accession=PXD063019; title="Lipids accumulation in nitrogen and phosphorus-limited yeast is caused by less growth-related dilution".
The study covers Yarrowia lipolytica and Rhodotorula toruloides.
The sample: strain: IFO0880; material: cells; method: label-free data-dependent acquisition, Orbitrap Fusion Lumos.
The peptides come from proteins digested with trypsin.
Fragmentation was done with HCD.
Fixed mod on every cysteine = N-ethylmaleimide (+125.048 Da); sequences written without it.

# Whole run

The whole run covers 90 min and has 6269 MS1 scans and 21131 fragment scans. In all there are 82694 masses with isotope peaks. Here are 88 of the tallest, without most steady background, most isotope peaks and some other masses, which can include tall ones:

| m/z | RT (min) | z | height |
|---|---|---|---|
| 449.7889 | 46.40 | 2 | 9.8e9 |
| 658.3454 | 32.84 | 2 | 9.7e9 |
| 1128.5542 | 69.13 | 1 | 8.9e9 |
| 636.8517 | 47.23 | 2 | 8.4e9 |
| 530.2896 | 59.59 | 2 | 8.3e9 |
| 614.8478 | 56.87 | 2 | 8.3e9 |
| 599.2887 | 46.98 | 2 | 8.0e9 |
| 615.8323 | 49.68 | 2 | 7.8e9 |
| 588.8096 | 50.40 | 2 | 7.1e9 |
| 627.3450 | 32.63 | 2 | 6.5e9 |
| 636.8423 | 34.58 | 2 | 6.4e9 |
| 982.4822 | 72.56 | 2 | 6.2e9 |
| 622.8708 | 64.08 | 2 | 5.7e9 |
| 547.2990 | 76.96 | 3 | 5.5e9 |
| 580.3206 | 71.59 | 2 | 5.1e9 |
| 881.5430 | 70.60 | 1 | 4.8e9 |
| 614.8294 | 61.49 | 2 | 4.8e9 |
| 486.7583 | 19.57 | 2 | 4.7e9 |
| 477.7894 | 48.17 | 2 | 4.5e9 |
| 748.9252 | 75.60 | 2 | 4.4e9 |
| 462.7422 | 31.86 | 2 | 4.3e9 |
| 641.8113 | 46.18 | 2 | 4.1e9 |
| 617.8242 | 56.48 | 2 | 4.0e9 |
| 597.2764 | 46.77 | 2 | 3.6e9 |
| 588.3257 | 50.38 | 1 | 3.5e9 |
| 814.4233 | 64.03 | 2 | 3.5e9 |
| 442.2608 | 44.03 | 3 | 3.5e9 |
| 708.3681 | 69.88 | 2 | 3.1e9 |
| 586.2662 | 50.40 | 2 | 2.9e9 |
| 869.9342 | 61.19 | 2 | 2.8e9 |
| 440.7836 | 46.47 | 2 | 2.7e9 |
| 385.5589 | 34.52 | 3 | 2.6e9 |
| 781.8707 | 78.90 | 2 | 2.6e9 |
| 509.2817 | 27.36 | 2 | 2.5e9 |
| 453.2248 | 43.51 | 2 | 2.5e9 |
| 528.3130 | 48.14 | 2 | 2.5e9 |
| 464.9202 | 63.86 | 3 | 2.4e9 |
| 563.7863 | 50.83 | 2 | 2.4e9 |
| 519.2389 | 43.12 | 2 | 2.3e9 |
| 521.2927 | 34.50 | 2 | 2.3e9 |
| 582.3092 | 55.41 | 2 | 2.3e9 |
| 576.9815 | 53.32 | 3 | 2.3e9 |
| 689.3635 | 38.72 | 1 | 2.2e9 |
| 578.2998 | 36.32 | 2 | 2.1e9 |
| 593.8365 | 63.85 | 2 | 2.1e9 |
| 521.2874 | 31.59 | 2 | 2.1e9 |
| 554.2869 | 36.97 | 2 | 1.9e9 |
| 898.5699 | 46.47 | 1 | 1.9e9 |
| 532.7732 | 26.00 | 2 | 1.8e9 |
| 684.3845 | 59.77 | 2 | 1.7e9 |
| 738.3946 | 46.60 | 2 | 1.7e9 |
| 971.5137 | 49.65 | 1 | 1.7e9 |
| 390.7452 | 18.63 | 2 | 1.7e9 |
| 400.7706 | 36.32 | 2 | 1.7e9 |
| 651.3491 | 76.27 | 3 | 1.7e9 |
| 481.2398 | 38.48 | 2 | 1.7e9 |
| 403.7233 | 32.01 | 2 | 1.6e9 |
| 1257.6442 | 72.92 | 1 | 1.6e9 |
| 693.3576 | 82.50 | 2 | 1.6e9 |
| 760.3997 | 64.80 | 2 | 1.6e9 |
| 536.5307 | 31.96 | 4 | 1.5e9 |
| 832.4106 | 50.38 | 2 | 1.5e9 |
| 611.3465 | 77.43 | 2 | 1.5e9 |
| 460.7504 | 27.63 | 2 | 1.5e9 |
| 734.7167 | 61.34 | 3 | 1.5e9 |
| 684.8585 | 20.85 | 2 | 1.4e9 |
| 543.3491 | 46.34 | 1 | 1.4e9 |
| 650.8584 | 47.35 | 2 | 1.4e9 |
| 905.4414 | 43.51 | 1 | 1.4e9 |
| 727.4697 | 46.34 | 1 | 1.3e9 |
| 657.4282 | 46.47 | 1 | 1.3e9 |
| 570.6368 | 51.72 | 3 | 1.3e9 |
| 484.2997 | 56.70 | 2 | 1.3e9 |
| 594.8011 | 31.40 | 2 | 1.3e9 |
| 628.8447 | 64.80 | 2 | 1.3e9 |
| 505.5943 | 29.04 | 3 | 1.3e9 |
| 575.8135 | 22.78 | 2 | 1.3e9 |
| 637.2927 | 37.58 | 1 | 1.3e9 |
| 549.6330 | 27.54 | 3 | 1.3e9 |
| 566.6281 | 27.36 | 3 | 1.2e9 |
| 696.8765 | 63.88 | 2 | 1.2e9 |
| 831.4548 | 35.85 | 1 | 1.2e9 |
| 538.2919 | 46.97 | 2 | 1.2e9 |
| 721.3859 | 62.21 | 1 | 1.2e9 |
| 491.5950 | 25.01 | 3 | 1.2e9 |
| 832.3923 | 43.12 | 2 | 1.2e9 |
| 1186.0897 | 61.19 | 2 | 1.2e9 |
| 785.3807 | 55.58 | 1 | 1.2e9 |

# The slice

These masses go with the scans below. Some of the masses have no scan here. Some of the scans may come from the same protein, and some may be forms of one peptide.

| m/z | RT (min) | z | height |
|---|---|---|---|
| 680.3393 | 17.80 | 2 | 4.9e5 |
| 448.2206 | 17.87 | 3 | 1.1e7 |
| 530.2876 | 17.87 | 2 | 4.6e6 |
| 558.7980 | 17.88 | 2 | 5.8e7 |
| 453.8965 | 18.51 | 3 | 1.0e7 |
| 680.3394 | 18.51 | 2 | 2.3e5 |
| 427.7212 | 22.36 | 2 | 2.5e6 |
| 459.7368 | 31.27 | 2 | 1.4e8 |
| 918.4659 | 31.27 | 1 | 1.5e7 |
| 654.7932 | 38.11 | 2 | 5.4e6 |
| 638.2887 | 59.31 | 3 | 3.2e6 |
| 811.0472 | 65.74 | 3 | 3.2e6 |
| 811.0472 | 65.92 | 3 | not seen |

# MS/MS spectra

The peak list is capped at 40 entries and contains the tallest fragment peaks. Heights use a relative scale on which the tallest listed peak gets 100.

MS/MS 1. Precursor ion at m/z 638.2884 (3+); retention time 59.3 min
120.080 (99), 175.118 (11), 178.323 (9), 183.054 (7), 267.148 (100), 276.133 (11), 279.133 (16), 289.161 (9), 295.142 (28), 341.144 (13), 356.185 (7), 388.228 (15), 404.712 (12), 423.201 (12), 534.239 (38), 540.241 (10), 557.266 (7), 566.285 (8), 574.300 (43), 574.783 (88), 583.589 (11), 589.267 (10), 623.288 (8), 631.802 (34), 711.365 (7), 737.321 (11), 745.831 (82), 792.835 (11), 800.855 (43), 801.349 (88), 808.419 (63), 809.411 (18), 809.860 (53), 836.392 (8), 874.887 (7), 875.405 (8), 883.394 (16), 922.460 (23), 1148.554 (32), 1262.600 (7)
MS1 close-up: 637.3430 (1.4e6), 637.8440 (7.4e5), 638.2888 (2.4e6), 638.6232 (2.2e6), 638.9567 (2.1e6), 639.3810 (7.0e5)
Call: FFQCNPQ(deam)NPHWVNR (confidence 90%); else FFQCNPQN(deam)PHWVNR (confidence 5%)
From: Transketolase (AAT19DRAFT_15631, A0A2T0A7S1)
Fragment matches (first sequence):
* 175.118 = y(1)
* 289.161 = y(2)
* 388.228 = y(3)
* 711.365 = y(5)
* 356.185 = y(5)^2
* 808.419 = y(6)
* 404.712 = y(6)^2
* 922.460 = y(7)
* 1148.554 = y(9)
* 574.783 = y(9)^2
* 1262.600 = y(10)
* 631.802 = y(10)^2
* 745.831 = y(11)^2
* 809.860 = y(12)^2
* 540.241 = y(12)^3
* 883.394 = y(13)^2
* 589.267 = y(13)^3
* 295.142 = b(2)
* 423.201 = b(3)
* 623.288 = y(10)-17^2
* 737.321 = y(11)-17^2
* 801.349 = y(12)-17^2
* 874.887 = y(13)-17^2
* 267.148 = a(2)
* 276.133 = int(FQ)
* 341.144 = int(NPQ(deam))
* 120.080 = imm. F

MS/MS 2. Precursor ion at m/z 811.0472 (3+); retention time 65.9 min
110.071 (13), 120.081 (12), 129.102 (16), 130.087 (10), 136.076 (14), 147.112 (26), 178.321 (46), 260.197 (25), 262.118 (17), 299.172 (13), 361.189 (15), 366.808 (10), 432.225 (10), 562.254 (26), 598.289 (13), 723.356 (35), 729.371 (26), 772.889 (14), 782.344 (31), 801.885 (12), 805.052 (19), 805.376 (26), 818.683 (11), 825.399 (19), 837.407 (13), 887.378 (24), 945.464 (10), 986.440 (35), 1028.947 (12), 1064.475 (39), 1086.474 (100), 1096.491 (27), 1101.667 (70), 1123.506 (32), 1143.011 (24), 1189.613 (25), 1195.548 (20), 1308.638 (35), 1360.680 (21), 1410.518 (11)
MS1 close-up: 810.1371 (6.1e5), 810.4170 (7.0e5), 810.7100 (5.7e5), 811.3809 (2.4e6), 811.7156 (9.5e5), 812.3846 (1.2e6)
Call: RFEAYDWQVLHVEN(-nh3)GNDDLK (confidence 35%); else RFEAYDWQVLHVENGN(-nh3)DDLK (confidence 35%)
From: Transketolase (AAT19DRAFT_15631, A0A2T0A7S1), if the peptide is right
Fragment matches (first sequence):
* 147.112 = y(1)
* 260.197 = y(2)
* 887.378 = y(8)
* 986.440 = y(9)
* 1123.506 = y(10)
* 562.254 = y(10)^2
* 825.399 = y(14)^2
* 1064.475 = y(18)^2
* 782.344 = b(6)
* 1096.491 = b(8)
* 1195.548 = b(9)
* 598.289 = b(9)^2
* 1308.638 = b(10)
* 723.356 = b(11)^2
* 772.889 = b(12)^2
* 837.407 = b(13)^2
* 1028.947 = b(17)^2
* 1086.474 = b(18)^2
* 1143.011 = b(19)^2
* 129.102 = y(1)-18
* 130.087 = y(1)-17
* 805.052 = parent-18^3
* 805.376 = parent-17^3
* 110.071 = imm. H
* 120.081 = imm. F
* 136.076 = imm. Y

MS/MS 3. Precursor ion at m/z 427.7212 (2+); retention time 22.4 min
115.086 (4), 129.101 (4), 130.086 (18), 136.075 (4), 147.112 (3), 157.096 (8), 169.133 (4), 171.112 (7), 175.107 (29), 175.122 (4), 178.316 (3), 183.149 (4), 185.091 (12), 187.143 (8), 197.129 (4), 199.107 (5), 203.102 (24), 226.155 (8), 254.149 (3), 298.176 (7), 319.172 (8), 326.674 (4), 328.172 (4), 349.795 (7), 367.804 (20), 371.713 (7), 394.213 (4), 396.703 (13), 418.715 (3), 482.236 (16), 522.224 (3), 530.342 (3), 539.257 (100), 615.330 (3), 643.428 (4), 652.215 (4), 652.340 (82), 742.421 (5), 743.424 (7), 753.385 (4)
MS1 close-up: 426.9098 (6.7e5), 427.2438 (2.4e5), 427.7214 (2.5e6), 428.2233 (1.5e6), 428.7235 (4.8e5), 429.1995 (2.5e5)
Call: TTIGYGSR (confidence 99%)
From: Transketolase (AAT19DRAFT_15631, A0A2T0A7S1)
Fragment matches:
* 319.172 = y(3)
* 482.236 = y(4)
* 539.257 = y(5)
* 652.340 = y(6)
* 326.674 = y(6)^2
* 753.385 = y(7)
* 203.102 = b(2)
* 185.091 = b(2)-18
* 298.176 = b(3)-18
* 175.107 = a(2)
* 418.715 = parent-18^2
* 171.112 = int(IG)
* 136.075 = imm. Y

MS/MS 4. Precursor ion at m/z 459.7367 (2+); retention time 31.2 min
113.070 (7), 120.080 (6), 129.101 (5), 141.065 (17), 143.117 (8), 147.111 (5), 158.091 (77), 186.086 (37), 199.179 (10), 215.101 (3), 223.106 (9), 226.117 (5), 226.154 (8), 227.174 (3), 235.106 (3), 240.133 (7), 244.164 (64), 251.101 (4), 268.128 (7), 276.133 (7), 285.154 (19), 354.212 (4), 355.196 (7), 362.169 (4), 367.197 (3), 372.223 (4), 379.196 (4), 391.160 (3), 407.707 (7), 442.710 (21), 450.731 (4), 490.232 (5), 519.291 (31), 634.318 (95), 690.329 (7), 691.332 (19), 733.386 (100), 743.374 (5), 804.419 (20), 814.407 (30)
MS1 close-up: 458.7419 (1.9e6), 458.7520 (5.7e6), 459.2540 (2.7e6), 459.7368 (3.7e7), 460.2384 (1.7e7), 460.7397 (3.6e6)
Call: NAVDFQPK (confidence 99%)
From: Transketolase (AAT19DRAFT_15631, A0A2T0A7S1)
Fragment matches:
* 147.111 = y(1)
* 244.164 = y(2)
* 372.223 = y(3)
* 519.291 = y(4)
* 634.318 = y(5)
* 733.386 = y(6)
* 367.197 = y(6)^2
* 804.419 = y(7)
* 186.086 = b(2)
* 285.154 = b(3)
* 129.101 = y(1)-18
* 226.154 = y(2)-18
* 354.212 = y(3)-18
* 355.196 = y(3)-17
* 268.128 = b(3)-17
* 158.091 = a(2)
* 450.731 = parent-18^2
* 215.101 = int(VD)
* 226.117 = int(QP)
* 276.133 = int(FQ)
* 362.169 = int(VDF)
* 391.160 = int(DFQ)
* 120.080 = imm. F

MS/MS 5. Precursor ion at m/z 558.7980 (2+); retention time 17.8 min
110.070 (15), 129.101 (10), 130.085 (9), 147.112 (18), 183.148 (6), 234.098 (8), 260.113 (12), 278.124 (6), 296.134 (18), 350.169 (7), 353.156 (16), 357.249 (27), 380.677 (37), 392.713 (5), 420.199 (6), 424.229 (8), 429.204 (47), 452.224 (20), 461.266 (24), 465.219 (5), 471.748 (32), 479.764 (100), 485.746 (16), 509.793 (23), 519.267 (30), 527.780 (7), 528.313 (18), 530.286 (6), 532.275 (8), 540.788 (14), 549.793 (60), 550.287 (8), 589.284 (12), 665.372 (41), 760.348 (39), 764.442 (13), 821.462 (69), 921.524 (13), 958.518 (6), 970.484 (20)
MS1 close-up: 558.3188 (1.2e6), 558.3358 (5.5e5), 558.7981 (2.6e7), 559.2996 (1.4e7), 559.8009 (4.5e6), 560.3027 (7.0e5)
Call: GTHGVHGNPLK (confidence 99%)
From: Transketolase (AAT19DRAFT_15631, A0A2T0A7S1)
Fragment matches:
* 147.112 = y(1)
* 357.249 = y(3)
* 528.313 = y(5)
* 665.372 = y(6)
* 764.442 = y(7)
* 821.462 = y(8)
* 958.518 = y(9)
* 479.764 = y(9)^2
* 530.286 = y(10)^2
* 296.134 = b(3)
* 353.156 = b(4)
* 452.224 = b(5)
* 589.284 = b(6)
* 760.348 = b(8)
* 380.677 = b(8)^2
* 429.204 = b(9)^2
* 970.484 = b(10)
* 485.746 = b(10)^2
* 129.101 = y(1)-18
* 130.085 = y(1)-17
* 278.124 = b(3)-18
* 420.199 = b(9)-18^2
* 424.229 = a(5)
* 549.793 = parent-18^2
* 550.287 = parent-17^2
* 110.070 = imm. H

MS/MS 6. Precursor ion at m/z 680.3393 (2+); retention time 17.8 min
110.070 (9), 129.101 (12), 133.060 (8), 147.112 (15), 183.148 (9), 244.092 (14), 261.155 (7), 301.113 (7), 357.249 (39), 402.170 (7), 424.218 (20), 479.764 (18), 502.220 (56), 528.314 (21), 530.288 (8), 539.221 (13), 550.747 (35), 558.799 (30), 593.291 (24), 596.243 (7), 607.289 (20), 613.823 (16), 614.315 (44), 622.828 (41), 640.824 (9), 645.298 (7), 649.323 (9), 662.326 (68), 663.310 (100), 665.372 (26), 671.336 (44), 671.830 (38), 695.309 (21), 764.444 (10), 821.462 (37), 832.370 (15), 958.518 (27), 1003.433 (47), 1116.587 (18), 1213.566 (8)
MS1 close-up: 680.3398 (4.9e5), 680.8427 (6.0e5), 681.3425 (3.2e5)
Relative to scan 5, the neutral mass is about 243.08 Da heavier. Recurring here: scan 5's y(3), y(5), y(6), y(7), y(8), y(9), y(9)^2 and y(10)^2. Moved by the same mass: scan 5's b(3) to 539.221 (b(5) here), b(4) to 596.243 (b(6) here), b(5) to 695.309 (b(7) here), b(6) to 832.370 (b(8) here), b(8) to 1003.433 (b(10) here).
Call: DQGTHGVHGNPLK (confidence 99%)
From: Transketolase (AAT19DRAFT_15631, A0A2T0A7S1)
Fragment matches:
* 147.112 = y(1)
* 357.249 = y(3)
* 528.314 = y(5)
* 665.372 = y(6)
* 764.444 = y(7)
* 821.462 = y(8)
* 958.518 = y(9)
* 479.764 = y(9)^2
* 530.288 = y(10)^2
* 1116.587 = y(11)
* 558.799 = y(11)^2
* 622.828 = y(12)^2
* 244.092 = b(2)
* 301.113 = b(3)
* 539.221 = b(5)
* 596.243 = b(6)
* 695.309 = b(7)
* 832.370 = b(8)
* 1003.433 = b(10)
* 502.220 = b(10)^2
* 550.747 = b(11)^2
* 1213.566 = b(12)
* 607.289 = b(12)^2
* 129.101 = y(1)-18
* 613.823 = y(12)-18^2
* 614.315 = y(12)-17^2
* 671.336 = parent-18^2
* 671.830 = parent-17^2
* 110.070 = imm. H

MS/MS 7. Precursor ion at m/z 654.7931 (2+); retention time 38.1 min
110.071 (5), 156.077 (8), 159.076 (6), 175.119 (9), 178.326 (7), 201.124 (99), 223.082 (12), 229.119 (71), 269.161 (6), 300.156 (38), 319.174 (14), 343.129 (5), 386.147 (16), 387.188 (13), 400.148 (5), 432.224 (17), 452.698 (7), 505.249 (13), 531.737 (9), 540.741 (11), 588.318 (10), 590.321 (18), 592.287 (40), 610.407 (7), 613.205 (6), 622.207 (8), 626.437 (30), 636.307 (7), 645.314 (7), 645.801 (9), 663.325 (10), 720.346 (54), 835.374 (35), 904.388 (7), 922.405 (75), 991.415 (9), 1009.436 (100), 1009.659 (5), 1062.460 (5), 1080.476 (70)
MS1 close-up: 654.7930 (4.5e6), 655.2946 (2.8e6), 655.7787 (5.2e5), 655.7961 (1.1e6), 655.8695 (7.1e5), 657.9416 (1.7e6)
Call: DLASSDGASWSGR (confidence 99%)
From: BY PROTMAP: gi|647394883|emb|CDR36117.1| RHTO0S01e14576g1_1 [Rhodosporidium toruloides] (FGENESH: predicted gene_1.206, A0A0K3C7C5)
Fragment matches:
* 175.119 = y(1)
* 319.174 = y(3)
* 505.249 = y(4)
* 592.287 = y(5)
* 663.325 = y(6)
* 720.346 = y(7)
* 835.374 = y(8)
* 922.405 = y(9)
* 1009.436 = y(10)
* 1080.476 = y(11)
* 540.741 = y(11)^2
* 229.119 = b(2)
* 300.156 = b(3)
* 387.188 = b(4)
* 645.314 = y(6)-18
* 904.388 = y(9)-18
* 452.698 = y(9)-18^2
* 1062.460 = y(11)-18
* 531.737 = y(11)-18^2
* 201.124 = a(2)
* 159.076 = int(AS)

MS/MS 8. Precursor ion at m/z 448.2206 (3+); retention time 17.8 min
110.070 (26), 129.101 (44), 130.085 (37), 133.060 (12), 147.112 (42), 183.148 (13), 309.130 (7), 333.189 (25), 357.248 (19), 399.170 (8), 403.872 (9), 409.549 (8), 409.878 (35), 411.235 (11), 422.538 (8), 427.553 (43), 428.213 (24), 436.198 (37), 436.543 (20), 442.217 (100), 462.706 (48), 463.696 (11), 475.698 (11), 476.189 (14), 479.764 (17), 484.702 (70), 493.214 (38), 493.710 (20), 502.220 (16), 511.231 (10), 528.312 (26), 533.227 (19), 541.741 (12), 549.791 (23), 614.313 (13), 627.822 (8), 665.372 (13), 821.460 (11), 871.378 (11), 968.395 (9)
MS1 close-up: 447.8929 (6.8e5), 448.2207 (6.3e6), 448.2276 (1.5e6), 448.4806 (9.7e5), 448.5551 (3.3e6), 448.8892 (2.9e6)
Compared with scan 6, the neutral mass is about 17.02 Da lighter. The peaks in common include scan 6's y(1), y(3), y(5), y(6), y(8) and y(9)^2. Moved by the same mass, divided by the ion's charge: scan 6's b(10)^2 to 493.710, y(12)^2 to 614.313.
Call: DQ(-nh3)GTHGVHGNPLK (confidence 70%)
From: Transketolase (AAT19DRAFT_15631, A0A2T0A7S1), if the peptide is right
Fragment matches:
* 147.112 = y(1)
* 357.248 = y(3)
* 528.312 = y(5)
* 665.372 = y(6)
* 333.189 = y(6)^2
* 821.460 = y(8)
* 411.235 = y(8)^2
* 479.764 = y(9)^2
* 614.313 = y(12)^2
* 409.878 = y(12)^3
* 493.710 = b(10)^2
* 129.101 = y(1)-18
* 130.085 = y(1)-17
* 549.791 = y(11)-18^2
* 399.170 = b(8)-18^2
* 968.395 = b(10)-18
* 484.702 = b(10)-18^2
* 533.227 = b(11)-18^2
* 442.217 = parent-18^3
* 309.130 = int(HGN)
* 110.070 = imm. H

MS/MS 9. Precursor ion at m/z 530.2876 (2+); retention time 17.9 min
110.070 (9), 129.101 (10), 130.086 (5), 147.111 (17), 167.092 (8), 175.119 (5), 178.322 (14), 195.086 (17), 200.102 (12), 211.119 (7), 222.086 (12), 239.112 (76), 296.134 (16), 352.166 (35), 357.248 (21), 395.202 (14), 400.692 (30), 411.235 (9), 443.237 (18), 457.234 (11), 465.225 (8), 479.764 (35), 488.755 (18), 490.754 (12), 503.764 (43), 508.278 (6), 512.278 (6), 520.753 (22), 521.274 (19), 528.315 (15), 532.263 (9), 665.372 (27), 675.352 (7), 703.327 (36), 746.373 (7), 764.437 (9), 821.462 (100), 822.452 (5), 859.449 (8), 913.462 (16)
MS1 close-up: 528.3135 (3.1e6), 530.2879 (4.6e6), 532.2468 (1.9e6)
Compared with scan 5, the neutral mass is about 57.02 Da lighter. The two peak together, so the shorter may have broken off the longer in the ion source. Shared peaks include scan 5's y(1), y(3), y(5), y(6), y(7), y(8) and y(9)^2. Shifted by that mass: scan 5's b(3) to 239.112 (b(2) here), b(4) to 296.134 (b(3) here), b(5) to 395.202 (b(4) here), b(6) to 532.263 (b(5) here), b(8) to 703.327 (b(7) here).
Call: THGVHGNPLK (confidence 99%)
From: Transketolase (AAT19DRAFT_15631, A0A2T0A7S1)
Fragment matches:
* 147.111 = y(1)
* 357.248 = y(3)
* 528.315 = y(5)
* 665.372 = y(6)
* 764.437 = y(7)
* 821.462 = y(8)
* 411.235 = y(8)^2
* 479.764 = y(9)^2
* 239.112 = b(2)
* 296.134 = b(3)
* 395.202 = b(4)
* 532.263 = b(5)
* 703.327 = b(7)
* 352.166 = b(7)^2
* 400.692 = b(8)^2
* 913.462 = b(9)
* 457.234 = b(9)^2
* 129.101 = y(1)-18
* 130.086 = y(1)-17
* 211.119 = a(2)
* 521.274 = parent-18^2
* 167.092 = int(HG-28)
* 195.086 = int(HG)
* 110.070 = imm. H

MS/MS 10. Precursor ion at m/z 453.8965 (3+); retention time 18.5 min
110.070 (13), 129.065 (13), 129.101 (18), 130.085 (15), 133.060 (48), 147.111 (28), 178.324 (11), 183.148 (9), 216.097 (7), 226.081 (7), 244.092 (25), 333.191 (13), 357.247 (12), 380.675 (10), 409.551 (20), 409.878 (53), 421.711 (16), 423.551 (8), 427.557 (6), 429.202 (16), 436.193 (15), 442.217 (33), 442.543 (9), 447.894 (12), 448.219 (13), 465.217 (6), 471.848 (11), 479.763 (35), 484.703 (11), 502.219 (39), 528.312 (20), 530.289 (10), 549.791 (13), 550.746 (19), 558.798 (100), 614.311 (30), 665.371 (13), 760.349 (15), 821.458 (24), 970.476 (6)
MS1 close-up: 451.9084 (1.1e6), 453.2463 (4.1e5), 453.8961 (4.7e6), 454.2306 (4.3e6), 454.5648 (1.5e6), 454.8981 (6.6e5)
Same neutral mass as scan 6, in a different charge state. Recurring here: scan 6's y(1), y(3), y(5), y(6), y(8), y(9)^2, y(10)^2 and y(11)^2.
Call: DQGTHGVHGNPLK (confidence 99%)
From: Transketolase (AAT19DRAFT_15631, A0A2T0A7S1)
Fragment matches:
* 147.111 = y(1)
* 357.247 = y(3)
* 528.312 = y(5)
* 665.371 = y(6)
* 333.191 = y(6)^2
* 821.458 = y(8)
* 479.763 = y(9)^2
* 530.289 = y(10)^2
* 558.798 = y(11)^2
* 244.092 = b(2)
* 502.219 = b(10)^2
* 550.746 = b(11)^2
* 129.101 = y(1)-18
* 130.085 = y(1)-17
* 549.791 = y(11)-18^2
* 614.311 = y(12)-17^2
* 226.081 = b(2)-18
* 436.193 = b(9)-18^2
* 216.097 = a(2)
* 447.894 = parent-18^3
* 448.219 = parent-17^3
* 110.070 = imm. H

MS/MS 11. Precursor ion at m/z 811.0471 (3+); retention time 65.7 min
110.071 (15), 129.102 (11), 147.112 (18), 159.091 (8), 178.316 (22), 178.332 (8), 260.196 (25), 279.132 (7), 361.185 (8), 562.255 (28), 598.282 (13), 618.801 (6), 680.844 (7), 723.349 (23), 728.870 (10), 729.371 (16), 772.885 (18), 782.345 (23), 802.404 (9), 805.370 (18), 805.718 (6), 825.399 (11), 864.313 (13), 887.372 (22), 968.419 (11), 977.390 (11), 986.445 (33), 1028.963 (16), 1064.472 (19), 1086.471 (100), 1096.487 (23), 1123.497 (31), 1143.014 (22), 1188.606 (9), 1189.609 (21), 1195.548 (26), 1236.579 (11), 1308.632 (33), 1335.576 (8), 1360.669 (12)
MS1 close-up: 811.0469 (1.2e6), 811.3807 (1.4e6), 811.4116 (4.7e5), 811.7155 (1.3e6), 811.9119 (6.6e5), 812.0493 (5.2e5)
Call: RFEAYDWQVLHVEN(-nh3)GNDDLK (confidence 35%); else RFEAYDWQVLHVENGN(-nh3)DDLK (confidence 35%)
From: Transketolase (AAT19DRAFT_15631, A0A2T0A7S1), if the peptide is right
Fragment matches (first sequence):
* 147.112 = y(1)
* 260.196 = y(2)
* 887.372 = y(8)
* 986.445 = y(9)
* 1123.497 = y(10)
* 562.255 = y(10)^2
* 1236.579 = y(11)
* 618.801 = y(11)^2
* 825.399 = y(14)^2
* 1064.472 = y(18)^2
* 782.345 = b(6)
* 968.419 = b(7)
* 1096.487 = b(8)
* 1195.548 = b(9)
* 598.282 = b(9)^2
* 1308.632 = b(10)
* 723.349 = b(11)^2
* 772.885 = b(12)^2
* 1028.963 = b(17)^2
* 1086.471 = b(18)^2
* 1143.014 = b(19)^2
* 129.102 = y(1)-18
* 805.370 = parent-17^3
* 110.071 = imm. H
* 159.091 = imm. W

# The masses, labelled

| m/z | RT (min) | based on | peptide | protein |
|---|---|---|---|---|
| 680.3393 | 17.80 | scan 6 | DQGTHGVHGNPLK | Transketolase (A0A2T0A7S1) |
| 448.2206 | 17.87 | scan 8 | DQ(-nh3)GTHGVHGNPLK (uncertain) | Transketolase (A0A2T0A7S1), if the peptide is right |
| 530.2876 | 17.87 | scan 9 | THGVHGNPLK | Transketolase (A0A2T0A7S1) |
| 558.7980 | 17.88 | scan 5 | GTHGVHGNPLK | Transketolase (A0A2T0A7S1) |
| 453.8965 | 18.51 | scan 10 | DQGTHGVHGNPLK | Transketolase (A0A2T0A7S1) |
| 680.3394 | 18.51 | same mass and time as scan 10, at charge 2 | DQGTHGVHGNPLK | Transketolase (A0A2T0A7S1) |
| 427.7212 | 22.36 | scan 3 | TTIGYGSR | Transketolase (A0A2T0A7S1) |
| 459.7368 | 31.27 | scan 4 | NAVDFQPK | Transketolase (A0A2T0A7S1) |
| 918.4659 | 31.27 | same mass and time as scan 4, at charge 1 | NAVDFQPK | Transketolase (A0A2T0A7S1) |
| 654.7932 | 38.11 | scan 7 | DLASSDGASWSGR | BY PROTMAP: gi|647394883|emb|CDR36117.1| RHTO0S01e14576g1_1 [Rhodosporidium toruloides] (A0A0K3C7C5) |
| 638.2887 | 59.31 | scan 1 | FFQCNPQ(deam)NPHWVNR (site uncertain) | Transketolase (A0A2T0A7S1) |
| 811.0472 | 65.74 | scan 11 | RFEAYDWQVLHVEN(-nh3)GNDDLK (only a guess) | Transketolase (A0A2T0A7S1), if the peptide is right |
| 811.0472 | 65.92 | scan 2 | RFEAYDWQVLHVEN(-nh3)GNDDLK (only a guess) | Transketolase (A0A2T0A7S1), if the peptide is right |

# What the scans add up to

- Scans 1, 3, 4, 5, 6, 9 and 10: 6 peptides of Transketolase (AAT19DRAFT_15631, A0A2T0A7S1). These scans cover residues 49-62, 251-271 and 395-402 of its 687 residues. Scans 2, 8 and 11 may belong here too.